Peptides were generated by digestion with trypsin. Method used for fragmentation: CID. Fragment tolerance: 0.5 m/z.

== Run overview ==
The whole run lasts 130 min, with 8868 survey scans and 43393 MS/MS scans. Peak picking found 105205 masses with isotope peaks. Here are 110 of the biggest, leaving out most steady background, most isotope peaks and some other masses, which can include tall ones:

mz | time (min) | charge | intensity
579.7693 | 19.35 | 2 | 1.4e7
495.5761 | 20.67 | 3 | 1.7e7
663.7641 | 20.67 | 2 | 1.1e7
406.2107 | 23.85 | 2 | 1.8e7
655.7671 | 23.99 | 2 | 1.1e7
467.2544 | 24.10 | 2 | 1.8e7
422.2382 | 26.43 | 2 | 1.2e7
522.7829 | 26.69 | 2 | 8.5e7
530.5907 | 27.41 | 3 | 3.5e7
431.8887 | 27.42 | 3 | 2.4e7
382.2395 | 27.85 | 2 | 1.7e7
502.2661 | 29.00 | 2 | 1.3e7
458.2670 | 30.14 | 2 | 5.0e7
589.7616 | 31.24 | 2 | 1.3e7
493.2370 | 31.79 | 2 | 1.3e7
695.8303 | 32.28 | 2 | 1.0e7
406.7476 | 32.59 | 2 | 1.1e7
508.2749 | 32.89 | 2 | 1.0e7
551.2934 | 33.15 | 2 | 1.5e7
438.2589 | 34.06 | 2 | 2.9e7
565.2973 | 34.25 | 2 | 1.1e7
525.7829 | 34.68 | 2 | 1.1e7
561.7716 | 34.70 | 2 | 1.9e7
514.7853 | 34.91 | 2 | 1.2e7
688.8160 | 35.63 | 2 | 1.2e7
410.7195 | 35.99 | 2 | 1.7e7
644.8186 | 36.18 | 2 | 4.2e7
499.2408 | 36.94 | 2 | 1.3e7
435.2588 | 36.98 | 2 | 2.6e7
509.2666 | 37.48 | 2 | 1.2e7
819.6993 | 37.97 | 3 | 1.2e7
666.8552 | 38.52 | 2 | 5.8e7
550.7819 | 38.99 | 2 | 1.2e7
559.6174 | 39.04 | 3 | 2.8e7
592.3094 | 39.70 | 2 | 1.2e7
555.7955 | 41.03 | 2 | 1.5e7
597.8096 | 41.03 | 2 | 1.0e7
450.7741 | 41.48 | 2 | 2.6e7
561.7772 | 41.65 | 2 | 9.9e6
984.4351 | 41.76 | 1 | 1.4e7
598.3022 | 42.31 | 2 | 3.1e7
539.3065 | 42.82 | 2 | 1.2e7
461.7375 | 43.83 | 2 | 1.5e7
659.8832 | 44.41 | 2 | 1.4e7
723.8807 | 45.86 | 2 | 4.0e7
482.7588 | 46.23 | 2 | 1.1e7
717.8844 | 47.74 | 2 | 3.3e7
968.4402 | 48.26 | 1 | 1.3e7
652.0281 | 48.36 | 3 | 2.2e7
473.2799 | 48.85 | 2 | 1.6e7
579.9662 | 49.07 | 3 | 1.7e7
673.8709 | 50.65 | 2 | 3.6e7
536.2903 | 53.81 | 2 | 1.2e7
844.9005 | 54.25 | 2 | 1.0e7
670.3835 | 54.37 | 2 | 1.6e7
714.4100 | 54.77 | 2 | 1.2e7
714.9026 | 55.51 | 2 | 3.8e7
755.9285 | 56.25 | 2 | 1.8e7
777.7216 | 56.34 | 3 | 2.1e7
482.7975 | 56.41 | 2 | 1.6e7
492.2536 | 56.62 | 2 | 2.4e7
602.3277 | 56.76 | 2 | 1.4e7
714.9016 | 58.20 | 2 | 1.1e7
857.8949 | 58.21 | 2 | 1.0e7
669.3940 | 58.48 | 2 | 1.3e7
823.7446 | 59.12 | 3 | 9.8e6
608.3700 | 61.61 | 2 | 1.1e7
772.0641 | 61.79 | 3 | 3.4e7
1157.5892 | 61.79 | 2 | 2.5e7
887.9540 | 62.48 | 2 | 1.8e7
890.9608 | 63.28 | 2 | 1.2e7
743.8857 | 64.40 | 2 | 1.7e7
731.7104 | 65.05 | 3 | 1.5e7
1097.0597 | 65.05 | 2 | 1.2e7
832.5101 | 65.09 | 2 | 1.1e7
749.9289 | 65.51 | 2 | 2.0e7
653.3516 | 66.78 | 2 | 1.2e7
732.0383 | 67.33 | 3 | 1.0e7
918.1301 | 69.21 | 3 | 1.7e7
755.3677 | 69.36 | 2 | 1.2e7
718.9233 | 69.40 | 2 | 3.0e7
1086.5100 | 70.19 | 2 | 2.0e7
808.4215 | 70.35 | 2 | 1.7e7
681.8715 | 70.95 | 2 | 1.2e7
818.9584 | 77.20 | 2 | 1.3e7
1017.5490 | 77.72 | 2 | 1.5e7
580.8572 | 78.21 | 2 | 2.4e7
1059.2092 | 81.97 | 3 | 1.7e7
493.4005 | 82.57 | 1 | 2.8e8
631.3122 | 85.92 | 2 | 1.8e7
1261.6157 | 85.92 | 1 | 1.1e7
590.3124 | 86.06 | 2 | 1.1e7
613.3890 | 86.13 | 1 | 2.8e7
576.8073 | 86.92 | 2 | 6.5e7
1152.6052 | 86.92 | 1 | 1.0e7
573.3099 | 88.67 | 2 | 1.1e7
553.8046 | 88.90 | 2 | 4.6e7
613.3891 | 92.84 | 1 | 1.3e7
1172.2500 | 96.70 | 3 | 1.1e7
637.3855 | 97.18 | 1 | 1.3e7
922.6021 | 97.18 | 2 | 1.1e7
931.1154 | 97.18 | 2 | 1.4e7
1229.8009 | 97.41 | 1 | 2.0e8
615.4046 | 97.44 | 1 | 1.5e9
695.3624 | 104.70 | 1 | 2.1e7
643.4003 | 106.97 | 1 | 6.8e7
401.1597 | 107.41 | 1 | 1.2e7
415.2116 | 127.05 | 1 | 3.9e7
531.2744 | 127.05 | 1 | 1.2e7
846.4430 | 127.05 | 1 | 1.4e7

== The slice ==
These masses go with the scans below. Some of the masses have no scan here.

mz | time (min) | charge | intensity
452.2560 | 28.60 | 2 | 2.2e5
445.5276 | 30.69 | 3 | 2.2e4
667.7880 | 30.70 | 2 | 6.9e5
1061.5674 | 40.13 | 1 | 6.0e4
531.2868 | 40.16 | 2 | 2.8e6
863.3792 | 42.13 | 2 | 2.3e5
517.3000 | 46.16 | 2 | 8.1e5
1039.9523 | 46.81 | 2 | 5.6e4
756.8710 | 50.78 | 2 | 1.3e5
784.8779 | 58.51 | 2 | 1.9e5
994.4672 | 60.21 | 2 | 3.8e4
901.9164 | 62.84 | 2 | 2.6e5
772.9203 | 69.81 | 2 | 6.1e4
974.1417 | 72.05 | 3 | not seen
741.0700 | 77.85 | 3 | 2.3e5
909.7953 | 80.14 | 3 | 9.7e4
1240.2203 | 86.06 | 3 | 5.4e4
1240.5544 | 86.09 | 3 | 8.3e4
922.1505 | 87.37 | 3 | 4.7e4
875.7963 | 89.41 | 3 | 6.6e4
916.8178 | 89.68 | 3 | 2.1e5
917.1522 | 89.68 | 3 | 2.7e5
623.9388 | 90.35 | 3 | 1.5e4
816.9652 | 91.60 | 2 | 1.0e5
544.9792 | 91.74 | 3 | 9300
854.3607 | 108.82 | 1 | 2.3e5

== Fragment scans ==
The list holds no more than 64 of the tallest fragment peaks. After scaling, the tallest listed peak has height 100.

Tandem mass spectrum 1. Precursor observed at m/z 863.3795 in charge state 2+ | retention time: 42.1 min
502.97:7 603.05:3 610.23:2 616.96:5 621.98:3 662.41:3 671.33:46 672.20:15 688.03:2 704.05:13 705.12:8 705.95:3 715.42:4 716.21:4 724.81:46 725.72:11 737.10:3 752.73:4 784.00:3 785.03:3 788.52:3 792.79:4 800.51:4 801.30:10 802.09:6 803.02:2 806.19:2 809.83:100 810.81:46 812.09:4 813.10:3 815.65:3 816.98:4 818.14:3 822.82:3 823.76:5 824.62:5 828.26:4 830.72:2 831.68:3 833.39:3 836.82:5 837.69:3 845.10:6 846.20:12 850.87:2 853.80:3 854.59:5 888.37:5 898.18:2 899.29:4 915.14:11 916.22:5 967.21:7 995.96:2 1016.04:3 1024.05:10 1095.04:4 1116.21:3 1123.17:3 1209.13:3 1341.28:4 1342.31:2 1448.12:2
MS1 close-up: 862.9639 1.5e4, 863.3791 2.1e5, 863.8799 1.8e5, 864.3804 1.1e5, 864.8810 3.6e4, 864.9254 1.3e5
Fragment ions: none made
Likeliest peptide: unknown

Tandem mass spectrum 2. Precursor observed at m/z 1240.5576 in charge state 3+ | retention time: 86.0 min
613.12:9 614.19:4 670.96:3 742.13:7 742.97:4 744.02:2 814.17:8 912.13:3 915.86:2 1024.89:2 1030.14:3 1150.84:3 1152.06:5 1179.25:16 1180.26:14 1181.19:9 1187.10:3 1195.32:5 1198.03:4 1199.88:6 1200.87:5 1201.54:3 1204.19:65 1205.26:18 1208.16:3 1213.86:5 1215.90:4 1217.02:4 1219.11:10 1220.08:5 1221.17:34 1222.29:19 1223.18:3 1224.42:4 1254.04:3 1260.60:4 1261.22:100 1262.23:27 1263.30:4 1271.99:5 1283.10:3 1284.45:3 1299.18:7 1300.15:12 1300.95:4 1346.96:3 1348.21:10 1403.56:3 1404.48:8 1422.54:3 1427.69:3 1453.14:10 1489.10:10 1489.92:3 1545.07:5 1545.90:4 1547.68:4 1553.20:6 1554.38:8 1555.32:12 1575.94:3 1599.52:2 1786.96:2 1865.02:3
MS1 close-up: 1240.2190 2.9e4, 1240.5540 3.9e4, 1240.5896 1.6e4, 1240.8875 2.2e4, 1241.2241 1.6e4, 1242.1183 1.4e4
Fragment ions: 1030.14 y_17^2 | 1152.06 y_19^2 | 1201.54 y_20^2 | 1403.56 b_25^2 | 1453.14 b_26^2 | 1489.10 b_27^2 | 1221.17 y_21-18^2
Likeliest peptide: EVDPSTGEAEEDGVEDEYQLEELEIVAADYM[+15.9949]VK at M+2
Est. probability: 60%

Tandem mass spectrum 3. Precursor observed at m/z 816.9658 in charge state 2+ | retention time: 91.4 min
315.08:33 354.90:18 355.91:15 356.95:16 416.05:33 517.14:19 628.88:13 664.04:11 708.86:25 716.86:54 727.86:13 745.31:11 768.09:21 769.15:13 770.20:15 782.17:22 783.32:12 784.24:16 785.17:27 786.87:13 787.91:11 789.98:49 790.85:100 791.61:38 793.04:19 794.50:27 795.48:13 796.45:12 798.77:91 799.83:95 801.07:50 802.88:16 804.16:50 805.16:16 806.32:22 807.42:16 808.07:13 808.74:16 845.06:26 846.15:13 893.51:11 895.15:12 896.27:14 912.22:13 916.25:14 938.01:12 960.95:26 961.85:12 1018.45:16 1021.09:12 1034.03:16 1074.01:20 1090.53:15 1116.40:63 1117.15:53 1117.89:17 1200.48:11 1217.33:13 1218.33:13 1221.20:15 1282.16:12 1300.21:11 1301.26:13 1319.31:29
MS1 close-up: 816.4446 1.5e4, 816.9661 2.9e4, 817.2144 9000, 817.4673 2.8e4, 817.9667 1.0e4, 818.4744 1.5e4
Fragment ions: 315.08 y_3 | 416.05 y_4 | 517.14 y_5 | 716.86 y_13^2 | 916.25 b_8 | 1116.40 b_10 | 770.20 b_7-18 | 1200.48 b_11-17 | 808.07 precursor-18^2
Likeliest peptide: SIIVDFIQSLTTPAK
Est. probability: 98%

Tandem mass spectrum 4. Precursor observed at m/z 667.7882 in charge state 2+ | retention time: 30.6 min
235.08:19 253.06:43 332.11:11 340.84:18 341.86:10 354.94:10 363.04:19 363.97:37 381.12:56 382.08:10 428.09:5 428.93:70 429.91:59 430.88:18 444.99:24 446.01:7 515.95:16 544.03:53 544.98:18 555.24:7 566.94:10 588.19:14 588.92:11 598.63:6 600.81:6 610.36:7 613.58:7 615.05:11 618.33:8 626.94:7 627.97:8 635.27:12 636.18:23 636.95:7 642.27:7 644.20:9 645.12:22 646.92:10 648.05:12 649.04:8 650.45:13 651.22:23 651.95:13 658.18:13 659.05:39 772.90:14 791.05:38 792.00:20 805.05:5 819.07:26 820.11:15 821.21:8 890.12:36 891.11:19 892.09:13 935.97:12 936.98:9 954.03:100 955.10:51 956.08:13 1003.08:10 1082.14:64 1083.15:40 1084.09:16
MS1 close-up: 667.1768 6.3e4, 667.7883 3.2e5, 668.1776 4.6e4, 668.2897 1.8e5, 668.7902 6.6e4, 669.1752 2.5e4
Fragment ions: 253.06 y_2 | 381.12 y_3 | 544.03 y_4 | 615.05 y_5 | 819.07 y_7 | 890.12 y_8 | 444.99 b_4 | 515.95 b_5 | 791.05 b_8 | 954.03 b_9 | 1082.14 b_10 | 363.04 y_3-18 | 363.97 y_3-17 | 645.12 b_6-18 | 382.08 y_3+i | 446.01 b_4+i | 544.98 y_4+i | 792.00 b_8+i | 820.11 y_7+i | 891.11 y_8+i | 955.10 b_9+i | 1083.15 b_10+i
Likeliest peptide: DSEIAM[+15.9949]GAYQPH
Est. probability: 99%

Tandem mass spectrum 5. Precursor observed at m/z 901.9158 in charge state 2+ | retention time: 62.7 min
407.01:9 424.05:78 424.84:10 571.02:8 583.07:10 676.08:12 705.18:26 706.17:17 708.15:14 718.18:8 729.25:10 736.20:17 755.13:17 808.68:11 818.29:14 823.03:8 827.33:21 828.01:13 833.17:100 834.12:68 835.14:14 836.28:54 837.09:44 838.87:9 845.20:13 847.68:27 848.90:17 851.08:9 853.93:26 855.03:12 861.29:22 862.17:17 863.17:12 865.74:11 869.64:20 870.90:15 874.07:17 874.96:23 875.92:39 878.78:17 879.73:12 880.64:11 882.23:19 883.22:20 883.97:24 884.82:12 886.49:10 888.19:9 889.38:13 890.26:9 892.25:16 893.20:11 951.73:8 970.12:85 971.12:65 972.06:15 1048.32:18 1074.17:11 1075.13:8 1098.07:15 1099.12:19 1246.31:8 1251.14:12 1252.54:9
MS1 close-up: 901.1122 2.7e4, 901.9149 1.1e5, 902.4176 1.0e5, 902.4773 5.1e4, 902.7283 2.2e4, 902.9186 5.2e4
Fragment ions: 729.25 y_6 | 970.12 y_9 | 845.20 y_15^2 | 705.18 b_6 | 833.17 b_7 | 1074.17 b_10 | 1246.31 b_12 | 836.28 b_15^2 or y_15-18^2 | 834.12 b_7+i | 971.12 y_9+i | 1075.13 b_10+i
Likeliest peptide: LHPDLEQPGSGDFDYI
Est. probability: 90%

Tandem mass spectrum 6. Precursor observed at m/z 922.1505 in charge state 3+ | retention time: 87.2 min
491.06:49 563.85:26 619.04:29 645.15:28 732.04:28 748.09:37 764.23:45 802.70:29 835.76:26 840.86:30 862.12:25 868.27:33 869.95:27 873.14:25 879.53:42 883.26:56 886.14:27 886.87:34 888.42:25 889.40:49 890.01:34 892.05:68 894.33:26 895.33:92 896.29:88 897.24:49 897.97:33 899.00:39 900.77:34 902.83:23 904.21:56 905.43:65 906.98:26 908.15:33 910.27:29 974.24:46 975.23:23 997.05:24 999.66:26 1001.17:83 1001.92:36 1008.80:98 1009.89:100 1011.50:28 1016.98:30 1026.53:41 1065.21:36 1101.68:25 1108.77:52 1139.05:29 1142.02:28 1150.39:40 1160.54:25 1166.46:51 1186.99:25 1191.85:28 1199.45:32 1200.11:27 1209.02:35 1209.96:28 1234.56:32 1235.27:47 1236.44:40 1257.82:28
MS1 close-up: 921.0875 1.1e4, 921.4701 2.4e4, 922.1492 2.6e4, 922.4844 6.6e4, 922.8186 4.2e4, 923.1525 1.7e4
Fragment ions: 491.06 y_5 | 619.04 y_6 | 732.04 y_7 | 974.24 y_9 | 1160.54 y_10 | 902.83 y_17^2 | 1001.17 y_19^2 | 1150.39 y_22^2 | 1200.11 y_23^2 | 764.23 b_6 | 802.70 b_15^2 | 1016.98 b_18^2 | 1166.46 b_21^2 | 975.23 y_9+i
Likeliest peptide: YW[+15.9949]VVSLPVQTSGSALWNQLQGSISK
Est. probability: 35%

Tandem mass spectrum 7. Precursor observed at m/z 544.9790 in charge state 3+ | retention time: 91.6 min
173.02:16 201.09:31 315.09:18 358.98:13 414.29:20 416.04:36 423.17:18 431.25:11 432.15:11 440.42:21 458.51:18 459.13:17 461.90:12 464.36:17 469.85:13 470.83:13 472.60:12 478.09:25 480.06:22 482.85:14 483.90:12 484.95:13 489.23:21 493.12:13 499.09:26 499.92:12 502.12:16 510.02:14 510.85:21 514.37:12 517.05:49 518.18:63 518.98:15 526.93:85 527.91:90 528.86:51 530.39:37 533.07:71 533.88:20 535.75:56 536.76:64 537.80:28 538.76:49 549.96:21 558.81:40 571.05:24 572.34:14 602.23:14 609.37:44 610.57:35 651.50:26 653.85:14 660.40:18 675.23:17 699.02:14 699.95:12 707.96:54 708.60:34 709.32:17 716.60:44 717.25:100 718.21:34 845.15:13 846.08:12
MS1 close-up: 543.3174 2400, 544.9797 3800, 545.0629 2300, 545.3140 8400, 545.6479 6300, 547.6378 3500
Same neutral mass as scan 3, in a different charge state and at about the same time. Recurring here: scan 3's y_3, y_4, y_5 and y_13^2.
Fragment ions: 315.09 y_3 | 416.04 y_4 | 517.05 y_5 | 717.25 y_7 | 358.98 y_7^2 | 845.15 y_8 | 423.17 y_8^2 | 660.40 y_12^2 | 716.60 y_13^2 | 201.09 b_2 | 675.23 b_6 | 458.51 b_8^2 | 502.12 b_9^2 | 558.81 b_10^2 | 609.37 b_11^2 | 708.60 b_13^2 | 499.09 y_5-18 | 510.02 b_5-18 | 173.02 a_2 | 538.76 precursor-18^3 | 718.21 y_7+i
Likeliest peptide: SIIVDFIQSLTTPAK
Est. probability: 99%

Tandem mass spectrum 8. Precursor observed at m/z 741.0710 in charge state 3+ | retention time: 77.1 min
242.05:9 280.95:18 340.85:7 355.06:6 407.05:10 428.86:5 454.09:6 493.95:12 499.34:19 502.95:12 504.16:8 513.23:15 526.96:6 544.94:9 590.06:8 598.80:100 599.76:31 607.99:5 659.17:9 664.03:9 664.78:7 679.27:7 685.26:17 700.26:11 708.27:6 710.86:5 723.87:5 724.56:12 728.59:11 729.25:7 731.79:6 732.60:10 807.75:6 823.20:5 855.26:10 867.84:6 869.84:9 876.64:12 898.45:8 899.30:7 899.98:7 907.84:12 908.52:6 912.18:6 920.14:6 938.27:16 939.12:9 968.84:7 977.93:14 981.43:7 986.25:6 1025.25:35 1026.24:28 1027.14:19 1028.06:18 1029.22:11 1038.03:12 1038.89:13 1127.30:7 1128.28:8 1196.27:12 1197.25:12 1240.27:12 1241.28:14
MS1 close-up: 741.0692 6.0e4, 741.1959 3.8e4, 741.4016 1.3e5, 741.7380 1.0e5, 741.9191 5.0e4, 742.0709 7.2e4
Fragment ions: 407.05 y_3 | 493.95 y_4 | 986.25 y_8 | 1196.27 y_10 | 598.80 y_10^2 | 912.18 b_8 | 1025.25 b_9 | 513.23 b_9^2 | 700.26 b_12^2 | 807.75 b_14^2 | 907.84 b_16^2 | 981.43 b_17^2 | 1038.03 b_18^2 | 855.26 b_15-18^2 | 1026.24 b_9+i | 1197.25 y_10+i
Likeliest peptide: NSLLLYHAIPIYESISM[+15.9949]LK
Est. probability: 95%

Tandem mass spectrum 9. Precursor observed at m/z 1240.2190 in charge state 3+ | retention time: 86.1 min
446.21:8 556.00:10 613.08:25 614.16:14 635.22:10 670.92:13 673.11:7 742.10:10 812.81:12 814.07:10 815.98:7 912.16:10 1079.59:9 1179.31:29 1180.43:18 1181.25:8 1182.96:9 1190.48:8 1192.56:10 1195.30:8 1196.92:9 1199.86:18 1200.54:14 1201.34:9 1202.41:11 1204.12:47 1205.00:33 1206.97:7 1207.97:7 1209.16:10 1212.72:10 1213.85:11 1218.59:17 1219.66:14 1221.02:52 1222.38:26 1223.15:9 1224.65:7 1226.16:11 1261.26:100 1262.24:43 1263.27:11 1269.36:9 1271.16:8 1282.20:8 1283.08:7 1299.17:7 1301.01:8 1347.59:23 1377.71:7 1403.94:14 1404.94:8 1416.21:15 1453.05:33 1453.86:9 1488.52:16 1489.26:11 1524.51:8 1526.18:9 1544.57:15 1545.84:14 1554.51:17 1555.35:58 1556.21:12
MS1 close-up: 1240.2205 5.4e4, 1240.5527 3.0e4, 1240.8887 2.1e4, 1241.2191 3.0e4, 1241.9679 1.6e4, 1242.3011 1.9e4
Fragment ions: 742.10 y_6 | 1544.57 b_15 | 1226.16 b_22^2 | 1403.94 b_25^2 | 1453.05 b_26^2 | 1488.52 b_27^2 | 1524.51 b_28^2 | 1221.02 y_21-18^2
Likeliest peptide: EVDPSTGEAEEDGVEDEYQLEELEIVAADYM[+15.9949]VK at M+1
Est. probability: 80%

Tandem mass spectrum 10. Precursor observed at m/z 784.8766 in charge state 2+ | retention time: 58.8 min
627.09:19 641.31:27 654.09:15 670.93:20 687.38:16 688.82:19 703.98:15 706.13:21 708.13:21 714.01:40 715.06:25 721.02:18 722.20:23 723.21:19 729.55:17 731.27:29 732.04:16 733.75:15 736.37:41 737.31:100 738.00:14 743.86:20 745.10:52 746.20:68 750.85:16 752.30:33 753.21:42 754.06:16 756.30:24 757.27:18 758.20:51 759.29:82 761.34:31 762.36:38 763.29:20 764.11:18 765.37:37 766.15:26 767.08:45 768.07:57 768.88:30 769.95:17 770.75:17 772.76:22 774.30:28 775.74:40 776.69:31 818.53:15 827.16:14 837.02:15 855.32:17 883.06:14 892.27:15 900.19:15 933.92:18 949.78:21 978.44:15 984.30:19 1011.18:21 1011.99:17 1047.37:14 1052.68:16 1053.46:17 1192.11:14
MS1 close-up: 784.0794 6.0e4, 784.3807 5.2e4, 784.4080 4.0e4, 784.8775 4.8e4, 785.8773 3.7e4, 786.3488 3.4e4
Fragment ions: 627.09 y_5 | 775.74 precursor-18^2
Likeliest peptide: WTAQALLASADM[+15.9949]M[+15.9949]K
Est. probability: 90%

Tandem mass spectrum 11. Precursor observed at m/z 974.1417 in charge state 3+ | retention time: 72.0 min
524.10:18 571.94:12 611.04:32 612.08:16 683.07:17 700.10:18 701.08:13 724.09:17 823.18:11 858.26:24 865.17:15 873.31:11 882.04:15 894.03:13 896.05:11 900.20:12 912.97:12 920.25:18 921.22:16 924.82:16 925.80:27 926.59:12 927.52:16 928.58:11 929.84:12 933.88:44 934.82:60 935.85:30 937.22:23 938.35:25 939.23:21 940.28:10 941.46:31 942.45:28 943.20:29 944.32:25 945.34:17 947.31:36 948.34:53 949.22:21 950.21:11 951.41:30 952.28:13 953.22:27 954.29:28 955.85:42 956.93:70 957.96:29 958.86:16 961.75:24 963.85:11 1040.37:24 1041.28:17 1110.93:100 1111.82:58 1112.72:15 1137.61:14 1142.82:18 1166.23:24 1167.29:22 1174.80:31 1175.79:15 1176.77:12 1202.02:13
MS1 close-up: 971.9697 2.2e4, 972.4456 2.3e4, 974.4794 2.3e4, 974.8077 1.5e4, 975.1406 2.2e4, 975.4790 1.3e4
Fragment ions: none made
Likeliest peptide: unknown

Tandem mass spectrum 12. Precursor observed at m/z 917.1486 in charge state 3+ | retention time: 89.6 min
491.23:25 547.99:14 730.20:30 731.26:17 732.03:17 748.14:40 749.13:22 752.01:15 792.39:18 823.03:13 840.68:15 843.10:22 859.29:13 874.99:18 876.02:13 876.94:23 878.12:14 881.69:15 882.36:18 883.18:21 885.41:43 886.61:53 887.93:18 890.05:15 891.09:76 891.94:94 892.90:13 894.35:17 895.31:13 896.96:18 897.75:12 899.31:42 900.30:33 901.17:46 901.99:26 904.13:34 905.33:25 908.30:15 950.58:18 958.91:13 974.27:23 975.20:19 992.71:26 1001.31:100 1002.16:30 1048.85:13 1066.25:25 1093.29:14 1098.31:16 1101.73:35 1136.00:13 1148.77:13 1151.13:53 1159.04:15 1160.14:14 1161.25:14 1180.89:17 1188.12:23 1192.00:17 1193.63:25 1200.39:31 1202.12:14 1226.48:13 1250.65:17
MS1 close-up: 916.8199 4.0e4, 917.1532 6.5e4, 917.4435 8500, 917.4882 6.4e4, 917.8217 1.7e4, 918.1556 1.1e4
Fragment ions: none made
Likeliest peptide: unidentified

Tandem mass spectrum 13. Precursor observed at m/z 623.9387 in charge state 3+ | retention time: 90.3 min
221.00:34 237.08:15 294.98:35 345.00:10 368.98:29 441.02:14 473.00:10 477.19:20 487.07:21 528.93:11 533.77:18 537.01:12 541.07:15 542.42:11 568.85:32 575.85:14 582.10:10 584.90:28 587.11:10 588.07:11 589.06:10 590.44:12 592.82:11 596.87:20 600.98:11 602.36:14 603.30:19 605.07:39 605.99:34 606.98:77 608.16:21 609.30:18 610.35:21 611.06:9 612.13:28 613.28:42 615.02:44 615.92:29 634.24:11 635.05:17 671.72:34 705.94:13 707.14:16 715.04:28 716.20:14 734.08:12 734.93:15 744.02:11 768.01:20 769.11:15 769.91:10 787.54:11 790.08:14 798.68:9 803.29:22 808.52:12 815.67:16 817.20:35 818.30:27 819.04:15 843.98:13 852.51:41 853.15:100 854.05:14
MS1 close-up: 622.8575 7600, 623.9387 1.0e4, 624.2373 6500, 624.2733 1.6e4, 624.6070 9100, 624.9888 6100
Fragment ions: 237.08 y_2 | 605.07 b_5 | 615.02 b_10^2 | 671.72 b_11^2 | 744.02 b_13^2 | 817.20 b_14^2 | 853.15 b_15^2
Likeliest peptide: NDM[+15.9949]VEYFGEQLSGFAF
Est. probability: 65%

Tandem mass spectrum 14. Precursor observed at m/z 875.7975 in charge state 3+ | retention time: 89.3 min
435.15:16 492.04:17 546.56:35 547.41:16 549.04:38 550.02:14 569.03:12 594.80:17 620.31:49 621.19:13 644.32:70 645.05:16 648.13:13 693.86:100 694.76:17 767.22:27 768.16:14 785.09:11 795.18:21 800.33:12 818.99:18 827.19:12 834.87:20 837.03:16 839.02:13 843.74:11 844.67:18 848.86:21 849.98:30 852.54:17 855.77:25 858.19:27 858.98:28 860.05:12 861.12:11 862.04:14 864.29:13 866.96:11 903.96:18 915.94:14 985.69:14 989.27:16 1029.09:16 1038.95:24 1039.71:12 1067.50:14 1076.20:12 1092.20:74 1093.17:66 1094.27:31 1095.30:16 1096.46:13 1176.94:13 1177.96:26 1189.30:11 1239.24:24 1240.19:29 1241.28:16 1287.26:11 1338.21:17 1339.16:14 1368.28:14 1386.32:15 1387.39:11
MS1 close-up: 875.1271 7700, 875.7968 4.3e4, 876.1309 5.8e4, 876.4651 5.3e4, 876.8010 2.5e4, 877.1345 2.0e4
Fragment ions: 492.04 y_4 | 549.04 y_5 | 648.13 y_6 | 795.18 y_7 | 1092.20 y_10 | 546.56 y_10^2 | 1239.24 y_11 | 620.31 y_11^2 | 1338.21 y_12 | 903.96 y_17^2 | 985.69 y_18^2 | 1029.09 y_19^2 | 569.03 b_6 | 818.99 b_8 | 594.80 b_12^2 | 1287.26 b_13 | 644.32 b_13^2 | 1386.32 b_14 | 693.86 b_14^2 | 915.94 b_18^2 | 989.27 b_19^2 | 1038.95 b_20^2 | 1067.50 b_21^2 | 858.19 b_9-18 | 550.02 y_5+i | 1339.16 y_12+i | 1387.39 b_14+i
Likeliest peptide: LIAEAASYGAQLVVFPEAFVGGYPR
Est. probability: 90%

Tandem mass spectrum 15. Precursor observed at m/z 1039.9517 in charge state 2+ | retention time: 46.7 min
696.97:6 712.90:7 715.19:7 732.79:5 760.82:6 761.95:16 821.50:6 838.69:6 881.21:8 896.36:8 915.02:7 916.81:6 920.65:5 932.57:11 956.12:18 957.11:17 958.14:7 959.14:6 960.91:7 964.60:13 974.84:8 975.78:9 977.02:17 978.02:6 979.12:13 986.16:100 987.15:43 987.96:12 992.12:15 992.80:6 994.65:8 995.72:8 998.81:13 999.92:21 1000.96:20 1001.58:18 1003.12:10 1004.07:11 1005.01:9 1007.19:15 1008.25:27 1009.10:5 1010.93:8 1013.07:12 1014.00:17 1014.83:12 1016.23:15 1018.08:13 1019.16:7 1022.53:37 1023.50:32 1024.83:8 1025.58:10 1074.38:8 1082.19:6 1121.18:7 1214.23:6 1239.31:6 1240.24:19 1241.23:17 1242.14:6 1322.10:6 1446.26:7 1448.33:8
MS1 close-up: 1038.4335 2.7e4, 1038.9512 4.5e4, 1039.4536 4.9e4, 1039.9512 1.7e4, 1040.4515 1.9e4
Fragment ions: none made
Likeliest peptide: no peptide assigned

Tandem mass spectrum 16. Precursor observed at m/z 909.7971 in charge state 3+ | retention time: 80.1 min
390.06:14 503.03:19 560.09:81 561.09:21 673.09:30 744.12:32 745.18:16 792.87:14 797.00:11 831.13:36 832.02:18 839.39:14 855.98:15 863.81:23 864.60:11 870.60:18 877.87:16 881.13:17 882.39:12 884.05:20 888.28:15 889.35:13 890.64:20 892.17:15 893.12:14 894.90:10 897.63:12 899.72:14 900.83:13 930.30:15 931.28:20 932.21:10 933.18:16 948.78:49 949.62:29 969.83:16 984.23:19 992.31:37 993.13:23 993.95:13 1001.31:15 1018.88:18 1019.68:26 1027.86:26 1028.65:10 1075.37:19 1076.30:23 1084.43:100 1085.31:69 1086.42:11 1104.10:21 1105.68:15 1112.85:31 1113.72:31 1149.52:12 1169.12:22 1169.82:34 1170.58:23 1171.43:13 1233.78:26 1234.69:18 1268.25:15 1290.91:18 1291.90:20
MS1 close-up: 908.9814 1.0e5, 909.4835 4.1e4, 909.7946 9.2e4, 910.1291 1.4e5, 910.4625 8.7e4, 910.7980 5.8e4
Fragment ions: 390.06 y_3 | 503.03 y_4 | 560.09 y_5 | 673.09 y_6 | 744.12 y_7 | 831.13 y_8 | 930.30 y_9 | 1001.31 y_10 | 1149.52 y_22^2 | 792.87 b_14^2 | 863.81 b_16^2 | 948.78 b_18^2 | 992.31 b_19^2 | 1027.86 b_20^2 | 1084.43 b_21^2 | 1112.85 b_22^2 | 1169.82 b_23^2 | 1233.78 b_24^2 | 1290.91 b_25^2 | 1018.88 b_20-18^2 | 561.09 y_5+i | 745.18 y_7+i | 832.02 y_8+i
Likeliest peptide: TTNLPHM[+15.9949]LPSEEAFAAAVSALGIENK
Est. probability: 90%

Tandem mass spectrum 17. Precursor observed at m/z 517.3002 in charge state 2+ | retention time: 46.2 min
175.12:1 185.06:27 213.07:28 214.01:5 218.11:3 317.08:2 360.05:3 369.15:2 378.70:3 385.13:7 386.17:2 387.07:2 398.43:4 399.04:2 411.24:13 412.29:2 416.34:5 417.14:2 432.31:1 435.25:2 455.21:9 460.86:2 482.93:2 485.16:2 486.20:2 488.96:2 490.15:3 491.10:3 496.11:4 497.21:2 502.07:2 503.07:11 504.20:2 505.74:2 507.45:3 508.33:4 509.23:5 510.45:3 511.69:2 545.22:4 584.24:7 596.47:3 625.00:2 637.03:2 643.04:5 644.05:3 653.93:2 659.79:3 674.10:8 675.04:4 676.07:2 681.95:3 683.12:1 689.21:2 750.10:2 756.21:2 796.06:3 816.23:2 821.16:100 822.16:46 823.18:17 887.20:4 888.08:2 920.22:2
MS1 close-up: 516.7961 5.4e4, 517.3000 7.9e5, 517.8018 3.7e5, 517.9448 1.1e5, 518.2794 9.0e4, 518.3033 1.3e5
Fragment ions: 218.11 y_2 | 545.22 y_5 | 674.10 y_6 | 821.16 y_7 | 411.24 y_7^2 | 213.07 b_2 | 360.05 b_3 | 816.23 b_7 | 887.20 b_8 | 185.06 a_2 | 675.04 y_6+i | 822.16 y_7+i | 888.08 b_8+i
Likeliest peptide: IVFEEVVAK
Est. probability: 99%

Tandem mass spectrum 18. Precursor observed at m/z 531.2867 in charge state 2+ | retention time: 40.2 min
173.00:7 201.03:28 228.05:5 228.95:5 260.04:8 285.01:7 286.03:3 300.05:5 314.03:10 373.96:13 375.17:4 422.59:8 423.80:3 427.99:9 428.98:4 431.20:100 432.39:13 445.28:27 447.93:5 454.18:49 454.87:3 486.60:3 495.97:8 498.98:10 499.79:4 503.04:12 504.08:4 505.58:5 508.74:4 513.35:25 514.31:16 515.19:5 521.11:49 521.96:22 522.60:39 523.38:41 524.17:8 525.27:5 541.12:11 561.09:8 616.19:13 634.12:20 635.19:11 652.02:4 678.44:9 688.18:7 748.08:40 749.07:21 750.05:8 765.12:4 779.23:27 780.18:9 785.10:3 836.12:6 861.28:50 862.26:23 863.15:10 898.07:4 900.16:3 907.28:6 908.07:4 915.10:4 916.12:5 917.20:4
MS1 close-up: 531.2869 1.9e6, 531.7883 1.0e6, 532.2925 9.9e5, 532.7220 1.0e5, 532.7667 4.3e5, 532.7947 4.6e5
Fragment ions: 260.04 y_2 | 373.96 y_3 | 521.11 y_4 | 634.12 y_5 | 748.08 y_6 | 861.28 y_7 | 431.20 y_7^2 | 201.03 b_2 | 314.03 b_3 | 427.99 b_4 | 541.12 b_5 | 688.18 b_6 | 503.04 y_4-18 | 616.19 y_5-18 | 785.10 b_7-17 | 173.00 a_2 | 521.96 y_4+i | 635.19 y_5+i | 749.07 y_6+i | 862.26 y_7+i
Likeliest peptide: AELNIM[+15.9949]NLK
Est. probability: 99%

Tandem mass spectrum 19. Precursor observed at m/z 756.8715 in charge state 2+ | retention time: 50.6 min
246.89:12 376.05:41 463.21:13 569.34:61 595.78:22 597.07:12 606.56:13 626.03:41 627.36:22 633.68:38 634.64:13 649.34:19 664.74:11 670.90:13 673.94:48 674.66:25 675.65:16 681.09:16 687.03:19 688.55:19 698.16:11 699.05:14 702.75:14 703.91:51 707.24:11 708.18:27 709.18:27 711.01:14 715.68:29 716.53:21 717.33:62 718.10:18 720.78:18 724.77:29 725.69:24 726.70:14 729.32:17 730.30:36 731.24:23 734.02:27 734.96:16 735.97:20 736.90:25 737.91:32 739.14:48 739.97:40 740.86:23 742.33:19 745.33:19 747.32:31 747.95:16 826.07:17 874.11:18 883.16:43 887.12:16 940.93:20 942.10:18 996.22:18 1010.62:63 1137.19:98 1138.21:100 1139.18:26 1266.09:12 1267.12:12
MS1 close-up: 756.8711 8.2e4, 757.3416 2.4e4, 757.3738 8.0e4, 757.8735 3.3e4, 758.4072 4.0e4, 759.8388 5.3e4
Fragment ions: 463.21 y_5 | 626.03 y_6 | 739.14 y_7 | 826.07 y_8 | 1137.19 y_11 | 569.34 y_11^2 | 633.68 y_12^2 | 707.24 y_13^2 | 246.89 b_2 | 687.03 b_6 | 887.12 b_8 | 376.05 y_4 or b_3 | 747.95 precursor-18^2
Likeliest peptide: VFEPVDSIYSSGGR
Est. probability: 99%

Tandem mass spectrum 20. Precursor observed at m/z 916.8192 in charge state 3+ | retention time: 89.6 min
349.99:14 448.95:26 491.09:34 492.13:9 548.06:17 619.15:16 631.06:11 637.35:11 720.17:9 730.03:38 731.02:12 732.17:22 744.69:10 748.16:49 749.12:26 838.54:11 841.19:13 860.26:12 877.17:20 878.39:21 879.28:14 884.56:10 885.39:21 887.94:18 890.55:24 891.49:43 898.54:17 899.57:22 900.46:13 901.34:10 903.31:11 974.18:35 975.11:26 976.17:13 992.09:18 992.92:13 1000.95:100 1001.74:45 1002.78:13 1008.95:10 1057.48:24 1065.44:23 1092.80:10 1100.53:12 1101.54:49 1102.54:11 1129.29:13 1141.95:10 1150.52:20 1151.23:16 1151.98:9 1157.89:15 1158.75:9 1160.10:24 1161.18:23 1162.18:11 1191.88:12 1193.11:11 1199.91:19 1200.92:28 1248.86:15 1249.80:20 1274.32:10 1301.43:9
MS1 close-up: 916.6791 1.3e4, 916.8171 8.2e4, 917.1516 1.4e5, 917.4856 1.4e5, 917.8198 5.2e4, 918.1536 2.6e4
Fragment ions: 491.09 y_5 | 619.15 y_6 | 732.17 y_7 | 860.26 y_8 | 974.18 y_9 | 637.35 y_11^2 | 744.69 y_14^2 | 1000.95 y_19^2 | 1057.48 y_20^2 | 1101.54 y_21^2 | 1150.52 y_22^2 | 1199.91 y_23^2 | 349.99 b_2 | 448.95 b_3 | 548.06 b_4 | 748.16 b_6 | 887.94 b_16^2 | 1008.95 b_18^2 | 1065.44 b_19^2 | 1129.29 b_20^2 | 1157.89 b_21^2 | 1301.43 b_24^2 | 720.17 a_6 | 492.13 y_5+i | 749.12 b_6+i | 975.11 y_9+i
Likeliest peptide: YWVVSLPVQTSGSALWNQLQGSISK
Est. probability: 99%

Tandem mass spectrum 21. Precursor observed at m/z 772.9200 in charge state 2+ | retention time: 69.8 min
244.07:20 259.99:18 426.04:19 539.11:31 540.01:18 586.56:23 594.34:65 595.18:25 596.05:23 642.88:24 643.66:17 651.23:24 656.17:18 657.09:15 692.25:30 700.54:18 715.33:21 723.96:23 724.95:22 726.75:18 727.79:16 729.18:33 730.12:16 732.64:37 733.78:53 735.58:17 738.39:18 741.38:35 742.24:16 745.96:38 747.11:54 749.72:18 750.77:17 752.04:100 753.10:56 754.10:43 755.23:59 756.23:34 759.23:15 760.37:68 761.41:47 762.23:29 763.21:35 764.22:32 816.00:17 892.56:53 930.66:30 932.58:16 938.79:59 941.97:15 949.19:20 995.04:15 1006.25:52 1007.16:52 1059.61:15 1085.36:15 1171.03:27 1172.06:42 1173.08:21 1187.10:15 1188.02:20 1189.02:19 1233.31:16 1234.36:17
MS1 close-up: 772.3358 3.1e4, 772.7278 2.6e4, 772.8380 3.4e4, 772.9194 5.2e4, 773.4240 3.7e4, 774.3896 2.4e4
Fragment ions: 259.99 y_2 | 729.18 y_7 | 892.56 y_8 | 949.19 y_9 | 1006.25 y_10 | 1233.31 y_12 | 715.33 y_14^2 | 426.04 b_4 | 539.11 b_5 | 730.12 y_7+i
Likeliest peptide: DPVNLGGYGVELALK
Est. probability: 90%

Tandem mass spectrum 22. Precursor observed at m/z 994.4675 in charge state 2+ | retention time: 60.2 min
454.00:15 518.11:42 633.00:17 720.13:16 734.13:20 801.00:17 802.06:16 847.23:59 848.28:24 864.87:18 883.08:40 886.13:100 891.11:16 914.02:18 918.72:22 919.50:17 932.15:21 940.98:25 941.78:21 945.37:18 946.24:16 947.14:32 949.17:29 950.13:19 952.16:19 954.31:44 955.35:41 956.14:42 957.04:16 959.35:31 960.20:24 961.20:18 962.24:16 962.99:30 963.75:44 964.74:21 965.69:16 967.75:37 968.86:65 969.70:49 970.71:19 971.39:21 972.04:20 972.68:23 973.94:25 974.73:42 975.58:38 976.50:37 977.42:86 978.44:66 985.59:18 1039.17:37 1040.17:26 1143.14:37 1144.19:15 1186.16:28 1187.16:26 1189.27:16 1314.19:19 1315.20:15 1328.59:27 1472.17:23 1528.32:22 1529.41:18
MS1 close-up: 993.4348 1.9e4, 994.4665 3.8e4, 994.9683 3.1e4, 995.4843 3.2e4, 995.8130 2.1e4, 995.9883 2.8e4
Fragment ions: 883.08 y_7 | 1039.17 y_9 | 1186.16 y_10 | 1314.19 y_11 | 949.17 b_8 | 932.15 b_8-17 | 950.13 b_8+i | 1040.17 y_9+i | 1187.16 y_10+i | 1315.20 y_11+i
Likeliest peptide: STNEELQFGVDESYTLR
Est. probability: 35%

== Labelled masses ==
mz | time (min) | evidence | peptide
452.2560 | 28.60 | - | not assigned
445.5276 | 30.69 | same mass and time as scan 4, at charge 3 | DSEIAM[+15.9949]GAYQPH
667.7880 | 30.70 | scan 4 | DSEIAM[+15.9949]GAYQPH
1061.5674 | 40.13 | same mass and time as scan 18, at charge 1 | AELNIM[+15.9949]NLK
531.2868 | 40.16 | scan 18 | AELNIM[+15.9949]NLK
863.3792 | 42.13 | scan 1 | not assigned
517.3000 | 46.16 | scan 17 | IVFEEVVAK
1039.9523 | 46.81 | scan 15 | not assigned
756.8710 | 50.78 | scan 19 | VFEPVDSIYSSGGR
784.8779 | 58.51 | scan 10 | WTAQALLASADM[+15.9949]M[+15.9949]K
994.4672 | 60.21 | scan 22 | STNEELQFGVDESYTLR (only a guess)
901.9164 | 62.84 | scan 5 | LHPDLEQPGSGDFDYI
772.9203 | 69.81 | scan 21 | DPVNLGGYGVELALK
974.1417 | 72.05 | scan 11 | not assigned
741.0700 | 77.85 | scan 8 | NSLLLYHAIPIYESISM[+15.9949]LK
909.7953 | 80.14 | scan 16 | TTNLPHM[+15.9949]LPSEEAFAAAVSALGIENK
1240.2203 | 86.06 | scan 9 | EVDPSTGEAEEDGVEDEYQLEELEIVAADYM[+15.9949]VK at M+1 (uncertain)
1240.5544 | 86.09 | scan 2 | EVDPSTGEAEEDGVEDEYQLEELEIVAADYM[+15.9949]VK at M+2 (uncertain)
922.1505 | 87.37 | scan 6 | YW[+15.9949]VVSLPVQTSGSALWNQLQGSISK (only a guess)
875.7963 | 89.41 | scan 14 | LIAEAASYGAQLVVFPEAFVGGYPR
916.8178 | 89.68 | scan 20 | YWVVSLPVQTSGSALWNQLQGSISK
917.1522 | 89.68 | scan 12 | not assigned
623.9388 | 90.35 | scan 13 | NDM[+15.9949]VEYFGEQLSGFAF (uncertain)
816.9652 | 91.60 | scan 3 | SIIVDFIQSLTTPAK
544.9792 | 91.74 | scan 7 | SIIVDFIQSLTTPAK
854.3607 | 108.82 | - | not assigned